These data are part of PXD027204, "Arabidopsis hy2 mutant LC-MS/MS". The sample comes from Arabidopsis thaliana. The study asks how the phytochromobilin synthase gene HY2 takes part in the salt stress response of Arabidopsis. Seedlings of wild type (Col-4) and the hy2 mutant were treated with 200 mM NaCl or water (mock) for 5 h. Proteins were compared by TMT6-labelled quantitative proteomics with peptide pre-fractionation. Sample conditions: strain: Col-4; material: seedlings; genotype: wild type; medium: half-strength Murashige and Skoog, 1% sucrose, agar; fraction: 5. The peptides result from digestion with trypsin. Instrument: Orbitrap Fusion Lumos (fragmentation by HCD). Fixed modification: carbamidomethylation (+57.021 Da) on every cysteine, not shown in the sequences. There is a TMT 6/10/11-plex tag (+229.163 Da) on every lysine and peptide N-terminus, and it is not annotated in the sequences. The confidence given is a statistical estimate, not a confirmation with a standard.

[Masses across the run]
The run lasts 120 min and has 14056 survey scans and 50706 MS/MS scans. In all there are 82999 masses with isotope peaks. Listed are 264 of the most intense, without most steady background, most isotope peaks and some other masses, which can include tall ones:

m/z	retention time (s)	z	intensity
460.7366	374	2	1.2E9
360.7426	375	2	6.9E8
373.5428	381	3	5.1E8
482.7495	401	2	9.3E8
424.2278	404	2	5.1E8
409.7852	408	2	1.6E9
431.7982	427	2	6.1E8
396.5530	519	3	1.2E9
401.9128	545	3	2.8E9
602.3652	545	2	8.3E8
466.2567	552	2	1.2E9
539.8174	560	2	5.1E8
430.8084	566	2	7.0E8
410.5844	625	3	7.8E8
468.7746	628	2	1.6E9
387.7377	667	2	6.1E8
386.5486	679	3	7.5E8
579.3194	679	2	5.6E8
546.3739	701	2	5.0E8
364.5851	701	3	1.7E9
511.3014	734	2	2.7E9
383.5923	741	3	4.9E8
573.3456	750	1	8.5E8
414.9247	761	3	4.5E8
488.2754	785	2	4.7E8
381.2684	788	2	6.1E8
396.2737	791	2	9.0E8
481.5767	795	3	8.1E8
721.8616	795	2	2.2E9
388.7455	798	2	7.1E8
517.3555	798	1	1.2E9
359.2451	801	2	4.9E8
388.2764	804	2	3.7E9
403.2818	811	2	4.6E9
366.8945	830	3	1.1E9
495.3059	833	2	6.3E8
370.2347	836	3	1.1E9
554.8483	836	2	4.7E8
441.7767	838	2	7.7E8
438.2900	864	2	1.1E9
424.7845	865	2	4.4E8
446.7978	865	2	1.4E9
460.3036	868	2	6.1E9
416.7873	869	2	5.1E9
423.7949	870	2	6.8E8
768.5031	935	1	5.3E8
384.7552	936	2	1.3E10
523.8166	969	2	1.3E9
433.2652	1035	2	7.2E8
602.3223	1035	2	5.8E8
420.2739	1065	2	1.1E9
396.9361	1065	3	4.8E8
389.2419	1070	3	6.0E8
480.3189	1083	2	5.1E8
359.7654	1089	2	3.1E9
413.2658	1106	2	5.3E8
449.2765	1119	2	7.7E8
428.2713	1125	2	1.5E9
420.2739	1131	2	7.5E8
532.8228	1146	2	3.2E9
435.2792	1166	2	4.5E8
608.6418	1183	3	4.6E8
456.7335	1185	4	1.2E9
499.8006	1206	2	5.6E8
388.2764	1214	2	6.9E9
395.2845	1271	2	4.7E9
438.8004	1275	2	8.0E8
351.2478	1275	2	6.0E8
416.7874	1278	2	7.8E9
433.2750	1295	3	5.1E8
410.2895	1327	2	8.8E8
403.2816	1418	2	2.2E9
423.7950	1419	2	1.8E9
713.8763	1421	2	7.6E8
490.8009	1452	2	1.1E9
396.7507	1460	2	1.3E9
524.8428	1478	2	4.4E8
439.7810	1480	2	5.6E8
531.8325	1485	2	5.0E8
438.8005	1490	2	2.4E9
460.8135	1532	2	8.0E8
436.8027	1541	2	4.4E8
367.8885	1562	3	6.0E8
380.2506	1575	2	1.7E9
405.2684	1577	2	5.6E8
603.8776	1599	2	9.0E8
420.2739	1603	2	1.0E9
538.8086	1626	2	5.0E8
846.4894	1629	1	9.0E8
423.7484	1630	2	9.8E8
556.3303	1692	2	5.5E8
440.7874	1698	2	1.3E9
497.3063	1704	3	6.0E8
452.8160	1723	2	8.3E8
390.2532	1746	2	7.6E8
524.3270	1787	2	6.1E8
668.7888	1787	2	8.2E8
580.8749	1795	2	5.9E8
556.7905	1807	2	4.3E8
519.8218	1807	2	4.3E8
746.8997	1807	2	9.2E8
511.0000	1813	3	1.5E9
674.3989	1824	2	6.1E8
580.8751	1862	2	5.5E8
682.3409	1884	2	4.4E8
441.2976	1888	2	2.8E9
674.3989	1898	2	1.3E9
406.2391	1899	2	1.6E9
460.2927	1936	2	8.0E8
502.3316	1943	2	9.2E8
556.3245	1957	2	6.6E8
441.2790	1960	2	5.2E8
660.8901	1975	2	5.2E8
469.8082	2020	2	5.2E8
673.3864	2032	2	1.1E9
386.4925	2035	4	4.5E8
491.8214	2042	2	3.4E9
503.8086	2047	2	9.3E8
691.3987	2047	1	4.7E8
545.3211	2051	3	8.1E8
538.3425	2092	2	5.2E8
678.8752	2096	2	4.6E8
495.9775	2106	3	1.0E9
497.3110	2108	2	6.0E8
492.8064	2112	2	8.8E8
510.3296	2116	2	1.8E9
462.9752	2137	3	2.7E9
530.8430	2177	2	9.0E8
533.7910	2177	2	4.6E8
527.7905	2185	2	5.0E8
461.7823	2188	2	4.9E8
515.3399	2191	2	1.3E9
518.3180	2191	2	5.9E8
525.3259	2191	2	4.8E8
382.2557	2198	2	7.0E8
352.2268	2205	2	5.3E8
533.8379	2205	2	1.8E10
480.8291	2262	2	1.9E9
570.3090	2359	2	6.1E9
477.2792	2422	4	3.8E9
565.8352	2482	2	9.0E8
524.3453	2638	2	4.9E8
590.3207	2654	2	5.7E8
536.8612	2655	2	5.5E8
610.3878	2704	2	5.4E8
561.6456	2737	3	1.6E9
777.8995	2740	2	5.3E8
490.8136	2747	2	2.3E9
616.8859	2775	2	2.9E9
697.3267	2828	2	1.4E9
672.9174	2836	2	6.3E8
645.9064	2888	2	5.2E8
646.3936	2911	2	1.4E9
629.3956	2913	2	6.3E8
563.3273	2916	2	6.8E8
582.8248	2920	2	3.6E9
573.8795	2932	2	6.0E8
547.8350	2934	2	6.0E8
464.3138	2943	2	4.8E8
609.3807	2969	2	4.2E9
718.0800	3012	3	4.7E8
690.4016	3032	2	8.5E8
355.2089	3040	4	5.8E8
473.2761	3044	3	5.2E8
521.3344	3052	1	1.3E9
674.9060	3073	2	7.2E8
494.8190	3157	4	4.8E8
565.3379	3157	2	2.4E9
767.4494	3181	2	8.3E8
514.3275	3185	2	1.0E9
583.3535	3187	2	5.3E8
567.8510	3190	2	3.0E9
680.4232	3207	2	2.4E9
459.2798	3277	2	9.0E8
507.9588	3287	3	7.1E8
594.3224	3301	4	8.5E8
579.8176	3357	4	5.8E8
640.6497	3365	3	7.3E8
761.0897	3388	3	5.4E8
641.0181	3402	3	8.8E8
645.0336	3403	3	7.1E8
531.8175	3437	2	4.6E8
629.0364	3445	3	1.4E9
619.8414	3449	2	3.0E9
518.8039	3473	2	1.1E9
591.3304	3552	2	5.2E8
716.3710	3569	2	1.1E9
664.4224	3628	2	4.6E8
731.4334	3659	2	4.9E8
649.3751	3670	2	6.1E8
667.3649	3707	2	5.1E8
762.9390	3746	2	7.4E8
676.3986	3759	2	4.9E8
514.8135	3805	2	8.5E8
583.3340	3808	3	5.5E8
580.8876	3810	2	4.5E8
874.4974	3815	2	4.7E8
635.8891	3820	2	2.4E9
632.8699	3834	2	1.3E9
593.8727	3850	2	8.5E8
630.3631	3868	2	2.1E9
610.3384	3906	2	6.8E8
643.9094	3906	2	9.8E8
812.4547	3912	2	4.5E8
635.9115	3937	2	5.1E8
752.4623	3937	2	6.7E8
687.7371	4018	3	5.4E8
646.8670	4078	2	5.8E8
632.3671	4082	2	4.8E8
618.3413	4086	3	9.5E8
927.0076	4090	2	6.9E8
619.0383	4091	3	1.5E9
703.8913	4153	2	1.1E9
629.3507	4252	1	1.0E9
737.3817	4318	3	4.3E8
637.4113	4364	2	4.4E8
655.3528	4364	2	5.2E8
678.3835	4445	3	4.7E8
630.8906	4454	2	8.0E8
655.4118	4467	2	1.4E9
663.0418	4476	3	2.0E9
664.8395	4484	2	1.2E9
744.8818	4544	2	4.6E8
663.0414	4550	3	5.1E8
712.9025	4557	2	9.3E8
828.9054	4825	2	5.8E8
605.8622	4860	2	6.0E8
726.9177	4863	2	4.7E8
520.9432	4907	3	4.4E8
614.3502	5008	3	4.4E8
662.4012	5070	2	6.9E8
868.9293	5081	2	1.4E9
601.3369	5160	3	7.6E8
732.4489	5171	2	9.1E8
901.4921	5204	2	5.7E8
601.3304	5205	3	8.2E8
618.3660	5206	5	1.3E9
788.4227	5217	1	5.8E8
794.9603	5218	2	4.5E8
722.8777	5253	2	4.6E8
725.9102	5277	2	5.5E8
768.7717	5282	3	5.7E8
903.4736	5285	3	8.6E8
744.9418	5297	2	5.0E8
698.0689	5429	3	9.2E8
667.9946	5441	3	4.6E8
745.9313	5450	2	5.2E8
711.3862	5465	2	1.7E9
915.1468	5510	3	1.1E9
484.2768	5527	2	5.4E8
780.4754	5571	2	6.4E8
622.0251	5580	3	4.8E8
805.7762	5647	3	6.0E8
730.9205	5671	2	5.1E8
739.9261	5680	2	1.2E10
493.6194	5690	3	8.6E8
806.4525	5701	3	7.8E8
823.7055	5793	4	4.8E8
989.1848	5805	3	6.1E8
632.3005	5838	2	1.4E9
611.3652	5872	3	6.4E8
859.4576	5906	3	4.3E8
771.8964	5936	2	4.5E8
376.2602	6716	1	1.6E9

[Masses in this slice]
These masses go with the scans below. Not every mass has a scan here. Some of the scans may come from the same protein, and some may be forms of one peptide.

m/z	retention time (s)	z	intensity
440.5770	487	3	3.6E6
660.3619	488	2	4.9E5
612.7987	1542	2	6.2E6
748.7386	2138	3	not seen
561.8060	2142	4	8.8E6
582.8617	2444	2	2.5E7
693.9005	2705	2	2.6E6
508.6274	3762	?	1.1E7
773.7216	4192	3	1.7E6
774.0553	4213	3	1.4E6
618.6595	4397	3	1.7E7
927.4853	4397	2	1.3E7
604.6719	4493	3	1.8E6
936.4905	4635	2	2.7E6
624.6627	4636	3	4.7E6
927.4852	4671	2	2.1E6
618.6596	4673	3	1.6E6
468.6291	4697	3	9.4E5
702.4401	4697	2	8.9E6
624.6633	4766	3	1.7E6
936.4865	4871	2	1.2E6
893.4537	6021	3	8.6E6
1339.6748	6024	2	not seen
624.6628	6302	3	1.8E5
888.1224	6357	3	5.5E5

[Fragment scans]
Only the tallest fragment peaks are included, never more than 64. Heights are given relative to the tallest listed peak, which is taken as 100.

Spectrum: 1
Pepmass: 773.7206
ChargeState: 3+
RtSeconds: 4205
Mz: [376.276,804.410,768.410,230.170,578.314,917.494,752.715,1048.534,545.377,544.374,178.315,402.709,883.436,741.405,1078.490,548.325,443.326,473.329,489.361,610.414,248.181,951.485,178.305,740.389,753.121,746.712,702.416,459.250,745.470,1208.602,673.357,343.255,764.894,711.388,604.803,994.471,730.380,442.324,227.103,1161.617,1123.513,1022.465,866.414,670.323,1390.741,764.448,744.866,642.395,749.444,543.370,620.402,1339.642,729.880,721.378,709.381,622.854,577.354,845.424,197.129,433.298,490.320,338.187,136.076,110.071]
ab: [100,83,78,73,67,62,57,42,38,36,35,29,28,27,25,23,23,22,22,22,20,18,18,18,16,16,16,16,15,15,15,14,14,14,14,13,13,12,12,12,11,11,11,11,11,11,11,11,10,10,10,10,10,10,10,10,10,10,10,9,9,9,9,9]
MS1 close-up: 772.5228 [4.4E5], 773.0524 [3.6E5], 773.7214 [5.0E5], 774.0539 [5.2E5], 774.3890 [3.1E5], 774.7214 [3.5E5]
Leading candidate: YANPEIMIM(+15.99)ENGYGDK
Match confidence: 99%
Other candidates: none close
Protein: Beta-glucosidase 21 (BGLU21, Q9C525) (or a close relative)
Identified fragments: y1 +K 376.276 | y3 +GD 548.325 | y4 +Y 711.388 | y5 +G 768.410 | b3 +YAN 578.314 | b5 +PE 804.410 | b6 +I 917.494 | b7 +M 1048.534 | b8 +I 1161.617 | y7-NH3 994.471 | immonium Y 136.076 | whole tag 230.170

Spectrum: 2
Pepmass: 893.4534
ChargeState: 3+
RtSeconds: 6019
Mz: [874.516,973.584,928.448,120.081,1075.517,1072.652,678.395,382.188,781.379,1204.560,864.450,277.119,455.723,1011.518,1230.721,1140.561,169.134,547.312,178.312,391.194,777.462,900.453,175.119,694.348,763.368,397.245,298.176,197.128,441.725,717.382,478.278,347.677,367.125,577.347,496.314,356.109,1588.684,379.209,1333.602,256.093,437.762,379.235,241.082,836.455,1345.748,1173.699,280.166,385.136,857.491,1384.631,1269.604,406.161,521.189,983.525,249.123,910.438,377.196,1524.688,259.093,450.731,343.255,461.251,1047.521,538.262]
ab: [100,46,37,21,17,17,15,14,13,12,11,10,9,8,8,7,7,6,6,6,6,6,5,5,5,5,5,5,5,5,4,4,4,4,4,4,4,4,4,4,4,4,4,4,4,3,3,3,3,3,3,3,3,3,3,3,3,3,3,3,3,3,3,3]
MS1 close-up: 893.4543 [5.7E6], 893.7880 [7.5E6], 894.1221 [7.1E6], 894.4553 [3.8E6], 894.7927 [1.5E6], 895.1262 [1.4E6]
Leading candidate: LGM(+15.99)M(+15.99)SFFEEDGTVVPVTVVGFR
Match confidence: 99%
Other candidates: none close
Protein: Large ribosomal subunit protein uL3c (RPL3A, Q9SKX4)
Identified fragments: y1 +R 175.119 | y3 +GF 379.209 | y4 +V 478.278 | y5 +V 577.347 | y6 +T 678.395 | y7 +V 777.462 | y8 +P 874.516 | y8++ 437.762 | y9 +V 973.584 | y10 +V 1072.652 | y11 +T 1173.699 | y12 +G 1230.721 | y13 +D 1345.748 | b1 +L 343.255 | b3 +GM(+15.99) 547.312 | b4 +M(+15.99) 694.348 | b5 +S 781.379 | b6 +F 928.448 | b7 +F 1075.517 | b8 +E 1204.560 | b9 +E 1333.602 | y4-NH3 461.251 | y8-NH3 857.491 | b5-CH4SO 717.382 | b5-H2O 763.368 | b6-CH4SO 864.450 | b6-H2O 910.438 | b7-CH4SO 1011.518 | b8-CH4SO 1140.561 | b9-CH4SO 1269.604 | b10-CH4SO 1384.631 | b12-H2O 1588.684 | a6 900.453 | a7 1047.521 | internal VP-CO 169.134 | internal VP 197.128 | internal EE-H2O 241.082 | internal FE-CO 249.123 | internal EE 259.093 | internal FE 277.119 | internal PVT-H2O 280.166 | internal PVT 298.176 | internal TVVP 397.245 | internal FEE 406.161 | internal PVTVV 496.314 | internal FEED 521.189 | immonium F 120.081

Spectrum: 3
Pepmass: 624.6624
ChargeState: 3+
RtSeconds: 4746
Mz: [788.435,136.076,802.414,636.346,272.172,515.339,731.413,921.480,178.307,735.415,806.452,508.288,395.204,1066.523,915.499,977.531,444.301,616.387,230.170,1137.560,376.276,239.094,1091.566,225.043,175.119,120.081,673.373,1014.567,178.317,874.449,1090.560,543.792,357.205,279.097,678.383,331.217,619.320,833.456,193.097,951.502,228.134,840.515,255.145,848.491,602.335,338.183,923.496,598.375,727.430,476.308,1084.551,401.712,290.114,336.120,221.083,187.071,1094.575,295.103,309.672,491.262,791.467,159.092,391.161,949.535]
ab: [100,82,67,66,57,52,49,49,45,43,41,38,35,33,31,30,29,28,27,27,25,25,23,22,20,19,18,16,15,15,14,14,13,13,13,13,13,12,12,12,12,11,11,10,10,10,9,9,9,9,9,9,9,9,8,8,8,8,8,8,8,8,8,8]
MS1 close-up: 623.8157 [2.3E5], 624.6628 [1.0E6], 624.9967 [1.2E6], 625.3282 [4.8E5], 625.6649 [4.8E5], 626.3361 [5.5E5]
Leading candidate: TLATDGYDAVQIGYR
Match confidence: 99%
Other candidates: none close
Protein: Large ribosomal subunit protein uL3c (RPL3A, Q9SKX4)
Identified fragments: y1 +R 175.119 | y2 +Y 338.183 | y3 +G 395.204 | y4 +I 508.288 | y5 +Q 636.346 | y6 +V 735.415 | y7 +A 806.452 | y8 +D 921.480 | y9 +Y 1084.551 | b1 +T 331.217 | b2 +L 444.301 | b3 +A 515.339 | b4 +T 616.387 | b5 +D 731.413 | b6 +G 788.435 | b7 +Y 951.502 | b8 +D 1066.523 | b9 +A 1137.560 | y4-NH3 491.262 | y5-NH3 619.320 | b4-H2O 598.375 | internal DA 187.071 | internal VQ 228.134 | internal YD 279.097 | internal DGY 336.120 | immonium Y 136.076 | whole tag 230.170

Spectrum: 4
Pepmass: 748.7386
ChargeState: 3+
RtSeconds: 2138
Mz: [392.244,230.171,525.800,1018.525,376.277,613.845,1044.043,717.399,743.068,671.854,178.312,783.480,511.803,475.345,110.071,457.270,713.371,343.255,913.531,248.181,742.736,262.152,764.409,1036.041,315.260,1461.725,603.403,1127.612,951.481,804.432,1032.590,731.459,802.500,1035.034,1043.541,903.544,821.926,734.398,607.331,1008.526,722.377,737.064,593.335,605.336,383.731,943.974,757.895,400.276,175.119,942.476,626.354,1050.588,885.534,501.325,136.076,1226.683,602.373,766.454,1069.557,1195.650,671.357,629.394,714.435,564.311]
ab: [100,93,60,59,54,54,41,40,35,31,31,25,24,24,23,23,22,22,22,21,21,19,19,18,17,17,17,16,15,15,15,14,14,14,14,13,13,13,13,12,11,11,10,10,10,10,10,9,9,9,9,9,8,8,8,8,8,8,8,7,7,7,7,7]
Leading candidate: LGTTDSVDVGTADHNRK
Match confidence: 99%
Other candidates: none close
Protein: Beta-glucosidase 21 (BGLU21, Q9C525)
Identified fragments: y1 +K 376.277 | y4 +HNR 783.480 | y4++ 392.244 | y8 1127.612 | y8++ 564.311 | y9 +V 1226.683 | y9++ 613.845 | y10++ +D 671.357 | y12++ +SV 764.409 | y13++ +D 821.926 | y16++ +GTT 951.481 | b1 +L 343.255 | b2 +G 400.276 | b3 +T 501.325 | b4 +T 602.373 | b5 +D 717.399 | b6 +S 804.432 | b8 +VD 1018.525 | b13 1461.725 | y3-NH3 629.394 | y4-NH3 766.454 | y4-NH3++ 383.731 | y9-NH3++ 605.336 | y16-H2O++ 942.476 | a1 315.260 | p-H2O+++ 742.736 | p-NH3+++ 743.068 | immonium H 110.071 | whole tag 230.171

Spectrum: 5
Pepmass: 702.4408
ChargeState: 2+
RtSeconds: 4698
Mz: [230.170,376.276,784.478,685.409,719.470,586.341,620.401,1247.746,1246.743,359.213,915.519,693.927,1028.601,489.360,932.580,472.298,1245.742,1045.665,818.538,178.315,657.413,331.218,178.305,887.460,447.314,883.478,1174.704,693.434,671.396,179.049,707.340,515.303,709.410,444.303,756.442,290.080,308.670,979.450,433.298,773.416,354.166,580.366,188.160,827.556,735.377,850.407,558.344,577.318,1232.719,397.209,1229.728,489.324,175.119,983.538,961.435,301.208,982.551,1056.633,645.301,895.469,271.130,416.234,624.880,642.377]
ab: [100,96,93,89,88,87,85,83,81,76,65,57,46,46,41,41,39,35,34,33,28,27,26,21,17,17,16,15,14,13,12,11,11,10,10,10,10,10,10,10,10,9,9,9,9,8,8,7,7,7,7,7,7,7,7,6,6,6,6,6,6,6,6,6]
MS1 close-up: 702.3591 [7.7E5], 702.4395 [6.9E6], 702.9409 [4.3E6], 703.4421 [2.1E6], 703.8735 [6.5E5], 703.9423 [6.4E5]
Leading candidate: ELNVVMIK
Match confidence: 99%
Other candidates: none close
Protein: Large ribosomal subunit protein uL3c (RPL3A, Q9SKX4)
Identified fragments: y1 +K 376.276 | y2 +I 489.360 | y3 +M 620.401 | y4 +V 719.470 | y5 +V 818.538 | y6 +N 932.580 | y7 +L 1045.665 | b1 +E 359.213 | b2 +L 472.298 | b3 +N 586.341 | b4 +V 685.409 | b5 +V 784.478 | b6 +M 915.519 | b7 +I 1028.601 | a1 331.218 | a2 444.303 | a3 558.344 | a4 657.413 | p-H2O++ 693.434 | p-NH3++ 693.927 | whole tag 230.170

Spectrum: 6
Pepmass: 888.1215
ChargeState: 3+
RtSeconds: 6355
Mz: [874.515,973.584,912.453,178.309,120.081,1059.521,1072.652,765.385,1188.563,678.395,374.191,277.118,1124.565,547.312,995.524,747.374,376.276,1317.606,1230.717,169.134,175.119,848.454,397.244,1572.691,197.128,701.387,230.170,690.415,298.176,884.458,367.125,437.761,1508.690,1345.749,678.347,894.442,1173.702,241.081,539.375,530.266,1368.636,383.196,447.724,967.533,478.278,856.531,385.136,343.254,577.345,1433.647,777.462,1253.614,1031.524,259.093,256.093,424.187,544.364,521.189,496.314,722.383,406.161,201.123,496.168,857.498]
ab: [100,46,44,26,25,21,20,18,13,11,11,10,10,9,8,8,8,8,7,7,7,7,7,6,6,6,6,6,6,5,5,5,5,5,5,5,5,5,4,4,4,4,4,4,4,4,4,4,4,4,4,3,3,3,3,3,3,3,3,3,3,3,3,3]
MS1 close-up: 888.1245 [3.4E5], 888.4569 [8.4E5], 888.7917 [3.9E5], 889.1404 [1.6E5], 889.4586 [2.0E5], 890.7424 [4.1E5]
Relative to scan 2, this peptide measures about 16.00 Da lighter. Recurring here: that scan's y7, y8, y8++, y9, y10, y11, y12 and y13. Shifted by that mass: scan 2's b4 to 678.347, b5 to 765.385, b6 to 912.453, b7 to 1059.521, b8 to 1188.563.
Leading candidate: LGM(+15.99)MSFFEEDGTVVPVTVVGFR
Match confidence: 98%
Other candidates: none close
Protein: Large ribosomal subunit protein uL3c (RPL3A, Q9SKX4)
Identified fragments: y1 +R 175.119 | y4 +VGF 478.278 | y5 +V 577.345 | y6 +T 678.395 | y7 +V 777.462 | y8 +P 874.515 | y8++ 437.761 | y9 +V 973.584 | y10 +V 1072.652 | y11 +T 1173.702 | y12 +G 1230.717 | y13 +D 1345.749 | b1 +L 343.254 | b3 +GM(+15.99) 547.312 | b4 +M 678.347 | b5 +S 765.385 | b6 +F 912.453 | b7 +F 1059.521 | b8 +E 1188.563 | b9 +E 1317.606 | b5-CH4SO 701.387 | b5-H2O 747.374 | b6-CH4SO 848.454 | b6-H2O 894.442 | b7-CH4SO 995.524 | b8-CH4SO 1124.565 | b9-CH4SO 1253.614 | b10-CH4SO 1368.636 | b12-H2O 1572.691 | a6 884.458 | a7 1031.524 | internal VP-CO 169.134 | internal VP 197.128 | internal TV 201.123 | internal EE-H2O 241.081 | internal EE 259.093 | internal FE 277.118 | internal PVT 298.176 | internal TVVP 397.244 | internal FEE 406.161 | internal FFE 424.187 | internal PVTVV 496.314 | internal FEED 521.189 | immonium F 120.081 | whole tag 230.170

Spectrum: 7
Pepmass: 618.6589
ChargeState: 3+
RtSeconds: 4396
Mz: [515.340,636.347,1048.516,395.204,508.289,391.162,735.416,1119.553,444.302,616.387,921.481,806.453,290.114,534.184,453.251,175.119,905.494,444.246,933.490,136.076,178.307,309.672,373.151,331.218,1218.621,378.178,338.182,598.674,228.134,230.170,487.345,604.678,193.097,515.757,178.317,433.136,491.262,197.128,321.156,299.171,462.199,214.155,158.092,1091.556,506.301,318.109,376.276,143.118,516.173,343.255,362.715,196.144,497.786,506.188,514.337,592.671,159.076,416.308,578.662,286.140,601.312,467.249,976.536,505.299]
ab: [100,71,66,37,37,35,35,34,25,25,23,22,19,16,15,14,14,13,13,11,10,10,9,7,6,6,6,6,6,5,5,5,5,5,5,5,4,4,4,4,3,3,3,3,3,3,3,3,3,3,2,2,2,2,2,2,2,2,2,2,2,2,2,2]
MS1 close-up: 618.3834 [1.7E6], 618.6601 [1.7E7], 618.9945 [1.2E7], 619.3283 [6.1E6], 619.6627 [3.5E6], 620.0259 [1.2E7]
Against scan 3, this peptide measures about 18.01 Da lighter. The peaks in common include that scan's y1, y2, y3, y4, y5, y6, y7 and y8. Shifted by that mass: that scan's b7 to 933.490, b8 to 1048.516, b9 to 1119.553.
Leading candidate: TLATD(-18.01)GYDAVQIGYR
Match confidence: 85%
Other candidates: none close
Protein: Large ribosomal subunit protein uL3c (RPL3A, Q9SKX4)
Identified fragments: y1 +R 175.119 | y2 +Y 338.182 | y3 +G 395.204 | y4 +I 508.289 | y5 +Q 636.347 | y6 +V 735.416 | y7 +A 806.453 | y8 +D 921.481 | b1 +T 331.218 | b2 +L 444.302 | b3 +A 515.340 | b4 +T 616.387 | b7 +D(-18.01)GY 933.490 | b8 +D 1048.516 | b9 +A 1119.553 | b10 +V 1218.621 | y1-NH3 158.092 | y2-NH3 321.156 | y3-NH3 378.178 | y4-NH3 491.262 | a2 416.308 | a3 487.345 | a7 905.494 | a9 1091.556 | internal VQ 228.134 | internal DAV 286.140 | internal AVQ 299.171 | internal D(-18.01)GY 318.109 | internal D(-18.01)GYD 433.136 | immonium Y 136.076 | whole tag 230.170

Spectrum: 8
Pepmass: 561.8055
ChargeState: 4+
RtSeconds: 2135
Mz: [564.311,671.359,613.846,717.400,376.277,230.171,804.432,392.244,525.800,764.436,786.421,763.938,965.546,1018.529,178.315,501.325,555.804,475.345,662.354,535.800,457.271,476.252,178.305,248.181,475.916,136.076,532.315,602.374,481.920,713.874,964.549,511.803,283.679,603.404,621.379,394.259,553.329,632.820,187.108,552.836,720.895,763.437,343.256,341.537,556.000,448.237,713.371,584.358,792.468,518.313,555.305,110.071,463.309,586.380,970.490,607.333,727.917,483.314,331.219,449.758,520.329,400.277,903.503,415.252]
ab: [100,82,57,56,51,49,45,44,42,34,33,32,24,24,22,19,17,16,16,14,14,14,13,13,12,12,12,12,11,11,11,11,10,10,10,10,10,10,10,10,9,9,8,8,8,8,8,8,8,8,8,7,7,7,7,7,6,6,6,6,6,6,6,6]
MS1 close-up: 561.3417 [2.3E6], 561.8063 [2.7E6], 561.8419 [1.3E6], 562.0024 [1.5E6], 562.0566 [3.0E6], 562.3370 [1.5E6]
Same neutral mass as scan 4, at another charge and at about the same time. Recurring here: that scan's b5, b6, b8, y1, y4++, y8++, y9++ and y10++.
Leading candidate: LGTTDSVDVGTADHNRK
Match confidence: 99%
Other candidates: none close
Protein: Beta-glucosidase 21 (BGLU21, Q9C525)
Identified fragments: y1 +K 376.277 | y4++ +HNR 392.244 | y5++ +D 449.758 | y7++ +TA 535.800 | y8++ +G 564.311 | y9++ +V 613.846 | y10++ +D 671.359 | y11++ +V 720.895 | b1 +L 343.256 | b2 +G 400.277 | b3 +T 501.325 | b4 +T 602.374 | b5 +D 717.400 | b6 +S 804.432 | b7 +V 903.503 | b8 +D 1018.529 | y8-H2O++ 555.305 | y8-NH3++ 555.804 | y10-H2O++ 662.354 | b3-H2O 483.314 | b4-H2O 584.358 | b6-H2O 786.421 | internal SV 187.108 | immonium H 110.071 | whole tag 230.171

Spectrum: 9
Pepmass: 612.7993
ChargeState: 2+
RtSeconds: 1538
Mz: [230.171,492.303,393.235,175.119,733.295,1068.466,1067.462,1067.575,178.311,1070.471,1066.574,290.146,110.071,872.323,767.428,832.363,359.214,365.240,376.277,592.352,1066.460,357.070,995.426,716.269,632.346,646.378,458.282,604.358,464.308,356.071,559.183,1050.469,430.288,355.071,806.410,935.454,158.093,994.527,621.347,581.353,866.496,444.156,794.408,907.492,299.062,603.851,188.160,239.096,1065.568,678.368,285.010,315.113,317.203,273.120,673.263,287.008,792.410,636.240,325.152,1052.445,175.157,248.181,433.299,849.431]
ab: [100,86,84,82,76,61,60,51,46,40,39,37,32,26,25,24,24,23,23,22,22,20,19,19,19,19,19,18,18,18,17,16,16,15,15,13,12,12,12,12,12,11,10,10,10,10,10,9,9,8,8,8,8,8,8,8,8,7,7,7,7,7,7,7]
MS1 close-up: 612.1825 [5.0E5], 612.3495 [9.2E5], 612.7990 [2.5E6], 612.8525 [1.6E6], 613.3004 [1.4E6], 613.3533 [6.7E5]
Leading candidate: YVPGCEDR
Match confidence: 99%
Other candidates: none close
Protein: Beta-glucosidase 21 (BGLU21, Q9C525)
Identified fragments: y1 +R 175.119 | y2 +D 290.146 | y5 +GCE 636.240 | y6 +P 733.295 | y7 +V 832.363 | b1 +Y 393.235 | b2 +V 492.303 | b4 +PG 646.378 | b5 +C 806.410 | b6 +E 935.454 | y1-NH3 158.093 | y2-NH3 273.120 | y6-NH3 716.269 | a1 365.240 | a2 464.308 | internal PGC 315.113 | internal PGCE 444.156 | internal PGCED 559.183 | whole tag 230.171
Further peaks fit a co-eluting peptide: EVYGNGK, 2+, precursor 612.85. Ions: y1 376.277 | y2 433.299 | b2 458.282 | b3 621.347 | b4 678.368 | y5 767.428 | b5 792.410 | b6 849.431 | y6 866.496

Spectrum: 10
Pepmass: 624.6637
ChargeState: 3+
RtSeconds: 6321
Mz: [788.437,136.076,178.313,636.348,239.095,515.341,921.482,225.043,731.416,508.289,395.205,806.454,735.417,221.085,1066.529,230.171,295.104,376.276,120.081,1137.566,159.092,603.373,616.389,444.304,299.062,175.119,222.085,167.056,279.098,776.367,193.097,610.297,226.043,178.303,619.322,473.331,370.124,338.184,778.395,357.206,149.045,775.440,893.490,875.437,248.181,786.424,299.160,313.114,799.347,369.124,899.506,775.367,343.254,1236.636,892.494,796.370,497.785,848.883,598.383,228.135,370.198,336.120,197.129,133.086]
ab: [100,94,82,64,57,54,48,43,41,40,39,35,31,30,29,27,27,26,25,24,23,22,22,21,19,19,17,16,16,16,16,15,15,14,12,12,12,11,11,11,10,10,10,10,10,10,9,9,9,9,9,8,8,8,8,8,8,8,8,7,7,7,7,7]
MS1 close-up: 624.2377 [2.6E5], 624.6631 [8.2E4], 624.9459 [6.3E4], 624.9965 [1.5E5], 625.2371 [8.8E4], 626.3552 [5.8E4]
The same precursor as scan 3, but 26 min later. The peaks in common include scan 3's y1, y2, y3, y4, y5, y6, y7 and y8.
Leading candidate: TLATDGYDAVQIGYR
Match confidence: 99%
Other candidates: none close
Protein: Large ribosomal subunit protein uL3c (RPL3A, Q9SKX4)
Identified fragments: y1 +R 175.119 | y2 +Y 338.184 | y3 +G 395.205 | y4 +I 508.289 | y5 +Q 636.348 | y6 +V 735.417 | y7 +A 806.454 | y8 +D 921.482 | b2 +TL 444.304 | b3 +A 515.341 | b4 +T 616.389 | b5 +D 731.416 | b6 +G 788.437 | b8 +YD 1066.529 | b9 +A 1137.566 | b10 +V 1236.636 | y5-NH3 619.322 | b4-H2O 598.383 | internal VQ 228.135 | internal YD 279.098 | internal DGY 336.120 | immonium Y 136.076 | whole tag 230.171

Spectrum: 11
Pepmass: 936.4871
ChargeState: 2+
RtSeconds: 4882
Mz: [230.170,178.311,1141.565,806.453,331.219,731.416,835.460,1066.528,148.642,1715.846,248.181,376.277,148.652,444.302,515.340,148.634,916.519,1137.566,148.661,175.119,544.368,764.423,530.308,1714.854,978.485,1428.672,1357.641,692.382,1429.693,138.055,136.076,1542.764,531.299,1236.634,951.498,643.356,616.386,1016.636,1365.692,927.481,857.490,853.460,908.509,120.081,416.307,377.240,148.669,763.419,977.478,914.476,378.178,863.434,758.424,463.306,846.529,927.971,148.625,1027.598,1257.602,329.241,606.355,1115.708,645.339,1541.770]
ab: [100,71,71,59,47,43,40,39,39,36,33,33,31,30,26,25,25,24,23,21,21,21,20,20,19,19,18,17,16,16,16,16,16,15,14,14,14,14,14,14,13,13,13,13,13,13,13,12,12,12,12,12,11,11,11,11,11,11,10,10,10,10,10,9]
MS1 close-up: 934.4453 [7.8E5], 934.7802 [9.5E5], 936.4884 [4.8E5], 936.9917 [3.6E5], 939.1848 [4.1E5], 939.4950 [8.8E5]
The same neutral mass as scan 3, in a different charge state, but 2 min later. The peaks in common include that scan's b3, b4, b5, b7, b8, b9, y1 and y7.
Leading candidate: TLATDGYDAVQIGYR
Match confidence: 99%
Other candidates: none close
Protein: Large ribosomal subunit protein uL3c (RPL3A, Q9SKX4)
Identified fragments: y1 +R 175.119 | y7 806.453 | y10 +GYD 1141.565 | y12 +TD 1357.641 | y13 +A 1428.672 | y14 +L 1541.770 | b1 +T 331.219 | b2 +L 444.302 | b3 +A 515.340 | b4 +T 616.386 | b5 +D 731.416 | b7 +GY 951.498 | b8 +D 1066.528 | b9 +A 1137.566 | b10 +V 1236.634 | y3-NH3 378.178 | a2 416.307 | p-H2O++ 927.481 | p-NH3++ 927.971 | immonium Y 136.076 | whole tag 230.170 | y14 isotope 1542.764

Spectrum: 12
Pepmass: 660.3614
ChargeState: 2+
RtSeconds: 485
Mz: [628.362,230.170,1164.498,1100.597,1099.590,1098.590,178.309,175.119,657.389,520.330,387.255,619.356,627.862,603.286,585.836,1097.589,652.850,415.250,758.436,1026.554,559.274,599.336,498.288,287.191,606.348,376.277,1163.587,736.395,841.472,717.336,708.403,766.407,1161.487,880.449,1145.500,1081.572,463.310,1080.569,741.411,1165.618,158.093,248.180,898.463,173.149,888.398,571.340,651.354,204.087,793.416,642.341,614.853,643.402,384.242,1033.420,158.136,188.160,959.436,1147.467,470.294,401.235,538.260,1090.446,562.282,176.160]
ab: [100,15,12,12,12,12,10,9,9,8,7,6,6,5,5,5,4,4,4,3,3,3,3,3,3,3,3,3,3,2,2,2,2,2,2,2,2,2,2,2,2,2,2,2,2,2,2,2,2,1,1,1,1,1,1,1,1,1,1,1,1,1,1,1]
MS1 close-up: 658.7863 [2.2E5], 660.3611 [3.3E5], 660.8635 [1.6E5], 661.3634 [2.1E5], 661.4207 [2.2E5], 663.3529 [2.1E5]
Leading candidate: GQM(+15.99)THGSK
Match confidence: 90%
Other candidates: none close
Protein: Large ribosomal subunit protein uL3c (RPL3A, Q9SKX4)
Identified fragments: y1 +K 376.277 | y2 +S 463.310 | y3 +G 520.330 | y4 +H 657.389 | y5 +T 758.436 | b1 +G 287.191 | b2 +Q 415.250 | b3 +M(+15.99) 562.282 | y5-NH3 741.411 | y6-CH4SO 841.472 | b3-CH4SO 498.288 | b4-CH4SO 599.336 | b5-CH4SO 736.395 | b6-CH4SO 793.416 | b7-CH4SO 880.449 | a2 387.255 | p-CH4SO++ 628.362 | p-H2O++ 651.354 | whole tag 230.170

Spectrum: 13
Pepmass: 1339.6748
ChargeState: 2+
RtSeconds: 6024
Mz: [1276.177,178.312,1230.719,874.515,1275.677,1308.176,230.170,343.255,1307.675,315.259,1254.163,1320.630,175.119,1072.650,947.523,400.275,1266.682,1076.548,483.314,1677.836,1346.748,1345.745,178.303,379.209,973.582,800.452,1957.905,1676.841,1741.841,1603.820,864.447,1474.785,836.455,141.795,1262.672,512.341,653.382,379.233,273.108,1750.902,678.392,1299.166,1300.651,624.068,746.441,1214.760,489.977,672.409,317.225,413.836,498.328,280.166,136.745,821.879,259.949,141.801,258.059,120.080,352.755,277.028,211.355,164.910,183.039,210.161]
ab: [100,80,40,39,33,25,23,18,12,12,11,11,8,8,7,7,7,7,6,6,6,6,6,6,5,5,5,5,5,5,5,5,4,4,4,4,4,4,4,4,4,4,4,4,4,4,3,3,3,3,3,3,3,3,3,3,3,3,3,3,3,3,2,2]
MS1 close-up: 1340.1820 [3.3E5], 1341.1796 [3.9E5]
The same neutral mass as scan 2, at another charge and at about the same time. The peaks in common include that scan's y1, y3, y6, y8, y9, y10, y12 and y13.
Leading candidate: LGM(+15.99)M(+15.99)SFFEEDGTVVPVTVVGFR
Match confidence: 99%
Other candidates: none close
Protein: Large ribosomal subunit protein uL3c (RPL3A, Q9SKX4)
Identified fragments: y1 +R 175.119 | y3 +GF 379.209 | y6 +TVV 678.392 | y8 +PV 874.515 | y9 +V 973.582 | y10 +V 1072.650 | y12 +GT 1230.719 | y13 +D 1345.745 | y14 +E 1474.785 | y15 +E 1603.820 | y16 +F 1750.902 | b1 +L 343.255 | b2 +G 400.275 | b3-CH4SO 483.314 | b6-CH4SO 864.447 | a1 315.259 | p-CH4SO++ 1307.675 | immonium F 120.080 | whole tag 230.170 | p-CH4SO++ isotope 1308.176 | y13 isotope 1346.748

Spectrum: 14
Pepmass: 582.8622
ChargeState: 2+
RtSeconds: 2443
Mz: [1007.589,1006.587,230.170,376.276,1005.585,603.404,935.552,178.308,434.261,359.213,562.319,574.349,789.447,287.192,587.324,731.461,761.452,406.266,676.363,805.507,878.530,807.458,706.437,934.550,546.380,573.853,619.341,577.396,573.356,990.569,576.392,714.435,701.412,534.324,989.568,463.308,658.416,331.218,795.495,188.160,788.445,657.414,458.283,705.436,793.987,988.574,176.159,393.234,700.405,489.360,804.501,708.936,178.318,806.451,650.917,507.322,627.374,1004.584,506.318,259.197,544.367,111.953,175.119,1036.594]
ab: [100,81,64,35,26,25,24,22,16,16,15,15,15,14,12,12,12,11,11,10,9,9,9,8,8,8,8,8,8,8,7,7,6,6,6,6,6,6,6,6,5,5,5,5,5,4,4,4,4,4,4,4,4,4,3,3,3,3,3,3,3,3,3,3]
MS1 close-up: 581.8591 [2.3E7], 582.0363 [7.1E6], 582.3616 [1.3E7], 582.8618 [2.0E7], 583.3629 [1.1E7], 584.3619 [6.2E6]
Leading candidate: GFQGGIK
Match confidence: 99%
Other candidates: none close
Protein: Large ribosomal subunit protein uL3c (RPL3A, Q9SKX4)
Identified fragments: y1 +K 376.276 | y2 +I 489.360 | y3 +G 546.380 | y4 +G 603.404 | y5 +Q 731.461 | y6 +F 878.530 | b1 +G 287.192 | b2 +F 434.261 | b3 +Q 562.319 | b4 +G 619.341 | b5 +G 676.363 | b6 +I 789.447 | y5-NH3 714.435 | a1 259.197 | a2 406.266 | a3 534.324 | a6 761.452 | p-H2O++ 573.853 | p-NH3++ 574.349 | whole tag 230.170

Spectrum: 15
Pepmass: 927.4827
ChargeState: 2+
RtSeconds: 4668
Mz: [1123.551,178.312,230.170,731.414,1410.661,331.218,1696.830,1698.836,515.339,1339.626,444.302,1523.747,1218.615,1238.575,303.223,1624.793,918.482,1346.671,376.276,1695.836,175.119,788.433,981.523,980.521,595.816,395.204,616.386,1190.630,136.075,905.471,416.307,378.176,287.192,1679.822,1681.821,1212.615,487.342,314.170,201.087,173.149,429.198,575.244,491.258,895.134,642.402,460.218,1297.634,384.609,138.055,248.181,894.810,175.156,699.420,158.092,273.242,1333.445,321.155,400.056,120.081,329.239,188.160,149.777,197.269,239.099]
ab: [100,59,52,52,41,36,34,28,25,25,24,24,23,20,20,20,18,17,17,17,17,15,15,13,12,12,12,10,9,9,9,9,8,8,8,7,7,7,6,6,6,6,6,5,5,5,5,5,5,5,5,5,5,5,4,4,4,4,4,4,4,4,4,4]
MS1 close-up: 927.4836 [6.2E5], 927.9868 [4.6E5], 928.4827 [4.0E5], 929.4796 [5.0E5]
Same neutral mass as scan 7, at another charge, but 5 min later. A modification may sit on another residue here, which would move the fragments between the two sites. Recurring here: scan 7's b1, b2, b3, b4, b10, y1 and y3.
Leading candidate: TLATDGYD(-18.01)AVQIGYR
Match confidence: 85%
Other candidates: none close
Protein: Large ribosomal subunit protein uL3c (RPL3A, Q9SKX4)
Identified fragments: y1 +R 175.119 | y3 +GY 395.204 | y10 1123.551 | y11 +D 1238.575 | y12 +T 1339.626 | y13 +A 1410.661 | y14 +L 1523.747 | b1 +T 331.218 | b2 +L 444.302 | b3 +A 515.339 | b4 +T 616.386 | b5 +D 731.414 | b6 +G 788.433 | b10 1218.615 | b11 +Q 1346.671 | y1-NH3 158.092 | y2-NH3 321.155 | y3-NH3 378.176 | y4-NH3 491.258 | a1 303.223 | a2 416.307 | a3 487.342 | a10 1190.630 | p-H2O++ 918.482 | immonium Y 136.075 | whole tag 230.170

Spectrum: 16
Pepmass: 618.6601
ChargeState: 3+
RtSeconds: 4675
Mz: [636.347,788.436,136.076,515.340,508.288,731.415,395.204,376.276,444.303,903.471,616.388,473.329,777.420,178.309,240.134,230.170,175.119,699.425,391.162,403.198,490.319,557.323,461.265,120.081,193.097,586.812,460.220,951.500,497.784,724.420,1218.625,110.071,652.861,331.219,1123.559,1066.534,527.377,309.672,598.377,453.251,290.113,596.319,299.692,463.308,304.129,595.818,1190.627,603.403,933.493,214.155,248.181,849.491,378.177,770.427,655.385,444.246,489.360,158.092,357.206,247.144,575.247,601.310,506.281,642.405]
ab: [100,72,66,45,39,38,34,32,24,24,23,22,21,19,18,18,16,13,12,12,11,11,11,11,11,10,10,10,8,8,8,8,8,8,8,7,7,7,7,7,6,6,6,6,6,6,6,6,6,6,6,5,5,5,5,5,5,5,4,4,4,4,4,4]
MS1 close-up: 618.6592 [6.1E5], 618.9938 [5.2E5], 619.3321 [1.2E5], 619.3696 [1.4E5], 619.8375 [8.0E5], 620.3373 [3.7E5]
Same precursor as scan 7, but 5 min later. A modification may sit on another residue here, which would move the fragments between the two sites. The peaks in common include scan 7's b2, b3, b4, b10, y1, y3, y4 and y5.
Leading candidate: TLATDGYD(-18.01)AVQIGYR
Match confidence: 85%
Other candidates: none close
Protein: Large ribosomal subunit protein uL3c (RPL3A, Q9SKX4)
Identified fragments: y1 +R 175.119 | y3 +GY 395.204 | y4 +I 508.288 | y5 +Q 636.347 | y8 +D(-18.01)AV 903.471 | y9 +Y 1066.534 | y10 +G 1123.559 | b1 +T 331.219 | b2 +L 444.303 | b3 +A 515.340 | b4 +T 616.388 | b5 +D 731.415 | b6 +G 788.436 | b7 +Y 951.500 | b10 +D(-18.01)AV 1218.625 | y1-NH3 158.092 | y3-NH3 378.177 | b4-H2O 598.377 | b6-H2O 770.427 | b7-H2O 933.493 | a10 1190.627 | immonium Y 136.076 | whole tag 230.170

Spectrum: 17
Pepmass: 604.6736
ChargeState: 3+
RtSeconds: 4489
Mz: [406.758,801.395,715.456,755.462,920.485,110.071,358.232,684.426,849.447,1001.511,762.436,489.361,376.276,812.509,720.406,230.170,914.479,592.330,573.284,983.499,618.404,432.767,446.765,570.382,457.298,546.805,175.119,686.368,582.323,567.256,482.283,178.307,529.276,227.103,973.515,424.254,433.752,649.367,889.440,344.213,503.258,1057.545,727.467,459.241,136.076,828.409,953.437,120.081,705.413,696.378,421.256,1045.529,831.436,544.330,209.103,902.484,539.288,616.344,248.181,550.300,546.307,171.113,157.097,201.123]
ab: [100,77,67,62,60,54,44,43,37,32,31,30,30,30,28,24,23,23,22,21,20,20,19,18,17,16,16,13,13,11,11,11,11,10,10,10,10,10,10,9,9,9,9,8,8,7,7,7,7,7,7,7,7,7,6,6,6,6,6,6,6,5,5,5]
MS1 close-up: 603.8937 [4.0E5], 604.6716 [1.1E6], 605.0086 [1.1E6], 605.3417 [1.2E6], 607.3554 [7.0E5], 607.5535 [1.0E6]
Leading candidate: NLLNAHAEAVEVFR
Match confidence: 99%
Other candidates: none close
Protein: Beta-glucosidase 21 (BGLU21, Q9C525) (or a close relative)
Identified fragments: y1 +R 175.119 | y3 +VF 421.256 | y4 +E 550.300 | y5 +V 649.367 | y6 +A 720.406 | y7 +E 849.447 | y8 +A 920.485 | y9 +H 1057.545 | y9++ 529.276 | b1 +N 344.213 | b2 +L 457.298 | b3 +L 570.382 | b4 +N 684.426 | b5 +A 755.462 | b6++ +H 446.765 | b7++ +A 482.283 | b8++ +E 546.805 | b9++ +A 582.323 | b11++ +VE 696.378 | y7-H2O 831.436 | a5 727.467 | immonium H 110.071 | immonium F 120.081 | whole tag 230.170

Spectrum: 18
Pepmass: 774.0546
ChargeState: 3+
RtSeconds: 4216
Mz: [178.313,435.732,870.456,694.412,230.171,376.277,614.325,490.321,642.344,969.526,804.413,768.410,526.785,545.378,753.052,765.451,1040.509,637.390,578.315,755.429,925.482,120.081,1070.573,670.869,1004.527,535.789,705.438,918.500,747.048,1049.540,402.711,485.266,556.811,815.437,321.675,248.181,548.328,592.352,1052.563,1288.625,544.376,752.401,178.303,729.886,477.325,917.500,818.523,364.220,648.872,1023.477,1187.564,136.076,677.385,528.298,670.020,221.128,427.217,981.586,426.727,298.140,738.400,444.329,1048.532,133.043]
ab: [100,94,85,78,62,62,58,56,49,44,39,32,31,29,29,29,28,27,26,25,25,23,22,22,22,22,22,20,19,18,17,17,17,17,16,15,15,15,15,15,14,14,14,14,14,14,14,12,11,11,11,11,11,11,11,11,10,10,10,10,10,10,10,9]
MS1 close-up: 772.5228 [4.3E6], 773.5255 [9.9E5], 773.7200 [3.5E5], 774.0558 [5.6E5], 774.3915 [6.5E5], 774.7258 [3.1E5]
Leading candidate: YANPEIMIM(+15.99)ENGYGDK selected as M+1
Match confidence: 75%
Other candidates: none close
Protein: Beta-glucosidase 21 (BGLU21, Q9C525) (or a close relative), if the peptide is right
Identified fragments: y1 +K 376.277 | y3 +GD 548.328 | y5 +GY 768.410 | b3 +YAN 578.315 | b5 +PE 804.413 | b6 +I 917.500 | b7 +M 1048.532 | immonium Y 136.076 | whole tag 230.171 | b6 isotope 918.500 | b7 isotope 1049.540

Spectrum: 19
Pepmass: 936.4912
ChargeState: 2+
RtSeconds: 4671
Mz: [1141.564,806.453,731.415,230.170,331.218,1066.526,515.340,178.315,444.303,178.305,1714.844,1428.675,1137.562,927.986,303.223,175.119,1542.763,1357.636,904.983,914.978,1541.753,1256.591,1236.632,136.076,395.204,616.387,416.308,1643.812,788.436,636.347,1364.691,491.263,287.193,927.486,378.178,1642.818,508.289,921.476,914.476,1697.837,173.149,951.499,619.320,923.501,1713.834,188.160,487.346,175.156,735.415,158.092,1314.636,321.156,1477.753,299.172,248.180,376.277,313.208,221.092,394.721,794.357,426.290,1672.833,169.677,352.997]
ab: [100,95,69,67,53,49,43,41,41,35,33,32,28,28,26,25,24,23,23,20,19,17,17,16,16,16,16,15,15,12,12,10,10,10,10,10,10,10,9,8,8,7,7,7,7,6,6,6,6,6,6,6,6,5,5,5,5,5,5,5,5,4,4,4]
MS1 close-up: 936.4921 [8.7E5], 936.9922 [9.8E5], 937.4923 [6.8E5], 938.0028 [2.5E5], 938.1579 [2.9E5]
Same neutral mass as scan 10, at another charge, but 28 min earlier. Recurring here: that scan's b10, y1, y3, y4, y5, y6, y7 and y8.
Leading candidate: TLATDGYDAVQIGYR
Match confidence: 99%
Other candidates: none close
Protein: Large ribosomal subunit protein uL3c (RPL3A, Q9SKX4)
Identified fragments: y1 +R 175.119 | y3 +GY 395.204 | y4 +I 508.289 | y5 +Q 636.347 | y6 +V 735.415 | y7 +A 806.453 | y8 +D 921.476 | y10 +GY 1141.564 | y11 +D 1256.591 | y12 +T 1357.636 | y13 +A 1428.675 | y14 +L 1541.753 | b1 +T 331.218 | b2 +L 444.303 | b3 +A 515.340 | b4 +T 616.387 | b5 +D 731.415 | b6 +G 788.436 | b7 +Y 951.499 | b8 +D 1066.526 | b9 +A 1137.562 | b10 +V 1236.632 | b11 +Q 1364.691 | y1-NH3 158.092 | y2-NH3 321.156 | y3-NH3 378.178 | y4-NH3 491.263 | y5-NH3 619.320 | b2-H2O 426.290 | a1 303.223 | a2 416.308 | a3 487.346 | a7 923.501 | p-H2O++ 927.486 | internal GY 221.092 | internal AVQ 299.172 | immonium Y 136.076 | whole tag 230.170 | y14 isotope 1542.763

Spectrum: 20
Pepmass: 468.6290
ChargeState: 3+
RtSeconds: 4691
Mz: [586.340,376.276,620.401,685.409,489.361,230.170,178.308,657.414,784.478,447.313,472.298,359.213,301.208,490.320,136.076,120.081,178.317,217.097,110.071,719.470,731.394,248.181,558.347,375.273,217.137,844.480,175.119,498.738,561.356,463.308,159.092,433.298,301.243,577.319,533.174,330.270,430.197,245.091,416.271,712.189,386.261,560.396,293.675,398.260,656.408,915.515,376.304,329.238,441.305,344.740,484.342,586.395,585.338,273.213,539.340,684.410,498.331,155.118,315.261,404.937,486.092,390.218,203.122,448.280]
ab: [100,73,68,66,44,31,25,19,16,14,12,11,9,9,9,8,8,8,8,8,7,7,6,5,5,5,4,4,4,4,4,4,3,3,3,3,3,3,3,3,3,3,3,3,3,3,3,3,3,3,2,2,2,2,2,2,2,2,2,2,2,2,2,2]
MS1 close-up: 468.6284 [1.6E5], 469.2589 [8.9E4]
Same neutral mass as scan 5, in a different charge state and at about the same time. Recurring here: that scan's b3, b4, b5, b6, y1, y2, y3 and y4.
Leading candidate: ELNVVMIK
Match confidence: 99%
Other candidates: none close
Protein: Large ribosomal subunit protein uL3c (RPL3A, Q9SKX4)
Identified fragments: y1 +K 376.276 | y2 +I 489.361 | y3 +M 620.401 | y4 +V 719.470 | b1 +E 359.213 | b2 +L 472.298 | b3 +N 586.340 | b4 +V 685.409 | b5 +V 784.478 | b6 +M 915.515 | a3 558.347 | a4 657.414 | whole tag 230.170

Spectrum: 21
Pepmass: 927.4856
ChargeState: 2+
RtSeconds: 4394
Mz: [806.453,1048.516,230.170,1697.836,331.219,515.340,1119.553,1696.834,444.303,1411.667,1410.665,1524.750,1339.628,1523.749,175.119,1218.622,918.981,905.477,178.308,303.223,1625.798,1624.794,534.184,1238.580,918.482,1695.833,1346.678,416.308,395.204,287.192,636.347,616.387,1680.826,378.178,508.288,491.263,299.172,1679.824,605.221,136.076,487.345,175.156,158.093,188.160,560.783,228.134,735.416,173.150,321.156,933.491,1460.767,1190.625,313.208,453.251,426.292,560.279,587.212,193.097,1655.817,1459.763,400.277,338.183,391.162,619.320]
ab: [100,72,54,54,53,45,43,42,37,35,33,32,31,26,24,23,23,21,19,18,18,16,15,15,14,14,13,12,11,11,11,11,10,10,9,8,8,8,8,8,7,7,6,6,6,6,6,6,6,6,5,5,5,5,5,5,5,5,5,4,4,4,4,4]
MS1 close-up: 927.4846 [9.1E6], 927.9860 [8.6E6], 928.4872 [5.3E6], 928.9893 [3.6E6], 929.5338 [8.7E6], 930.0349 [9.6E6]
Same neutral mass as scan 7, in a different charge state and at about the same time. Shared peaks include that scan's b10, y1, y2, y3, y4, y5, y6 and y7.
Leading candidate: TLATD(-18.01)GYDAVQIGYR
Match confidence: 75%
Other candidates: TLATDGYD(-18.01)AVQIGYR, probability 10%
The fragments leave the site open.
Protein: Large ribosomal subunit protein uL3c (RPL3A, Q9SKX4)
Identified fragments under the best match: y1 +R 175.119 | y2 +Y 338.183 | y3 +G 395.204 | y4 +I 508.288 | y5 +Q 636.347 | y6 +V 735.416 | y7 +A 806.453 | y11 1238.580 | y12 +T 1339.628 | y13 +A 1410.665 | y14 +L 1523.749 | b1 +T 331.219 | b2 +L 444.303 | b3 +A 515.340 | b4 +T 616.387 | b7 +D(-18.01)GY 933.491 | b8 +D 1048.516 | b9 +A 1119.553 | b10 +V 1218.622 | b11 +Q 1346.678 | b12 +I 1459.763 | y1-NH3 158.093 | y2-NH3 321.156 | y3-NH3 378.178 | y4-NH3 491.263 | y5-NH3 619.320 | b2-H2O 426.292 | a1 303.223 | a2 416.308 | a3 487.345 | a10 1190.625 | p-H2O++ 918.482 | internal VQ 228.134 | internal AVQ 299.172 | immonium Y 136.076 | whole tag 230.170 | p-H2O++ isotope 918.981 | y13 isotope 1411.667 | b12 isotope 1460.767 | y14 isotope 1524.750

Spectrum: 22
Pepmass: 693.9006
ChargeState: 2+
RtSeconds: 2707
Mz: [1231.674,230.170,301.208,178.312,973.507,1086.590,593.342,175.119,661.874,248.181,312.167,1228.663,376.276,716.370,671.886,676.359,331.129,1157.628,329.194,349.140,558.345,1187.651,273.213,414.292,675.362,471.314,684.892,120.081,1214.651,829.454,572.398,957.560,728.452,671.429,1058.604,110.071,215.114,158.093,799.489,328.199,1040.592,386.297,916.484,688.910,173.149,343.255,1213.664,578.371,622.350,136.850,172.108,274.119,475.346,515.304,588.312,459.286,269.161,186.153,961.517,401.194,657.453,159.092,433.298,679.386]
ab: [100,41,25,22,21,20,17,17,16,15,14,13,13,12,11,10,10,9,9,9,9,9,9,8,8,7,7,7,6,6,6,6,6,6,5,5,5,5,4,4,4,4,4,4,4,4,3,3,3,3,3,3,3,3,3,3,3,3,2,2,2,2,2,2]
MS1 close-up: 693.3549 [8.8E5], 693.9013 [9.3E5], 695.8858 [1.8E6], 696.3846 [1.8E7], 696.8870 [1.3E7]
Leading candidate: ALGSIGAGTTPGR
Match confidence: 99%
Other candidates: none close
Protein: Large ribosomal subunit protein uL3c (RPL3A, Q9SKX4)
Identified fragments: y1 +R 175.119 | y3 +PG 329.194 | y6 +GTT 588.312 | y8 +GA 716.370 | y9 +I 829.454 | y10 +S 916.484 | y11 +G 973.507 | y12 +L 1086.590 | b1 +A 301.208 | b2 +L 414.292 | b3 +G 471.314 | b4 +S 558.345 | b5 +I 671.429 | b6 +G 728.452 | b7 +A 799.489 | b9 +GT 957.560 | b10 +T 1058.604 | y1-NH3 158.093 | y2-NH3 215.114 | y3-NH3 312.167 | b10-H2O 1040.592 | a1 273.213 | a2 386.297 | p-H2O++ 684.892 | whole tag 230.170

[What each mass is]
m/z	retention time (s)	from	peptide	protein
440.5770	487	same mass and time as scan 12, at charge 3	GQM(+15.99)THGSK	RPL3A
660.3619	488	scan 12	GQM(+15.99)THGSK	RPL3A
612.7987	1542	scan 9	YVPGCEDR	BGLU21
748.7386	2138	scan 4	LGTTDSVDVGTADHNRK	BGLU21
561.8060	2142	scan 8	LGTTDSVDVGTADHNRK	BGLU21
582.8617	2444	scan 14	GFQGGIK	RPL3A
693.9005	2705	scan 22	ALGSIGAGTTPGR	RPL3A
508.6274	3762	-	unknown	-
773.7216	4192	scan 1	YANPEIMIM(+15.99)ENGYGDK	BGLU21 (or a close relative)
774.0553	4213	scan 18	YANPEIMIM(+15.99)ENGYGDK selected as M+1 (uncertain)	BGLU21 (or a close relative), if the peptide is right
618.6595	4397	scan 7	TLATD(-18.01)GYDAVQIGYR	RPL3A
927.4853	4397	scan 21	TLATD(-18.01)GYDAVQIGYR (site uncertain)	RPL3A
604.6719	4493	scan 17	NLLNAHAEAVEVFR	BGLU21 (or a close relative)
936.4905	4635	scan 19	TLATDGYDAVQIGYR	RPL3A
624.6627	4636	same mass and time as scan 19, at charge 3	TLATDGYDAVQIGYR	RPL3A
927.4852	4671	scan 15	TLATDGYD(-18.01)AVQIGYR	RPL3A
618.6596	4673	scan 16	TLATDGYD(-18.01)AVQIGYR	RPL3A
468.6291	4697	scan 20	ELNVVMIK	RPL3A
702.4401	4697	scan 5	ELNVVMIK	RPL3A
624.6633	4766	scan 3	TLATDGYDAVQIGYR	RPL3A
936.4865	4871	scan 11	TLATDGYDAVQIGYR	RPL3A
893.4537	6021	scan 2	LGM(+15.99)M(+15.99)SFFEEDGTVVPVTVVGFR	RPL3A
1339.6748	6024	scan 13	LGM(+15.99)M(+15.99)SFFEEDGTVVPVTVVGFR	RPL3A
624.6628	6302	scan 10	TLATDGYDAVQIGYR	RPL3A
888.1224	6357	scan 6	LGM(+15.99)MSFFEEDGTVVPVTVVGFR	RPL3A

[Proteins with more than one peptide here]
- Scans 1, 4, 8, 9 and 17: 4 peptides of Beta-glucosidase 21 (BGLU21, Q9C525). These scans cover residues 226-233, 247-260 and 409-441 of its 524 residues. 2 of the peptides could also come from a close relative. Scan 18 may belong here too.
- Scans 2, 3, 5, 6, 7, 10, 11, 12, 13, 14, 15, 16, 19, 20, 21 and 22: 6 peptides of Large ribosomal subunit protein uL3c (RPL3A, Q9SKX4). These scans cover residues 63-84, 94-108, 173-179, 186-193, 197-209 and 238-245 of its 271 residues.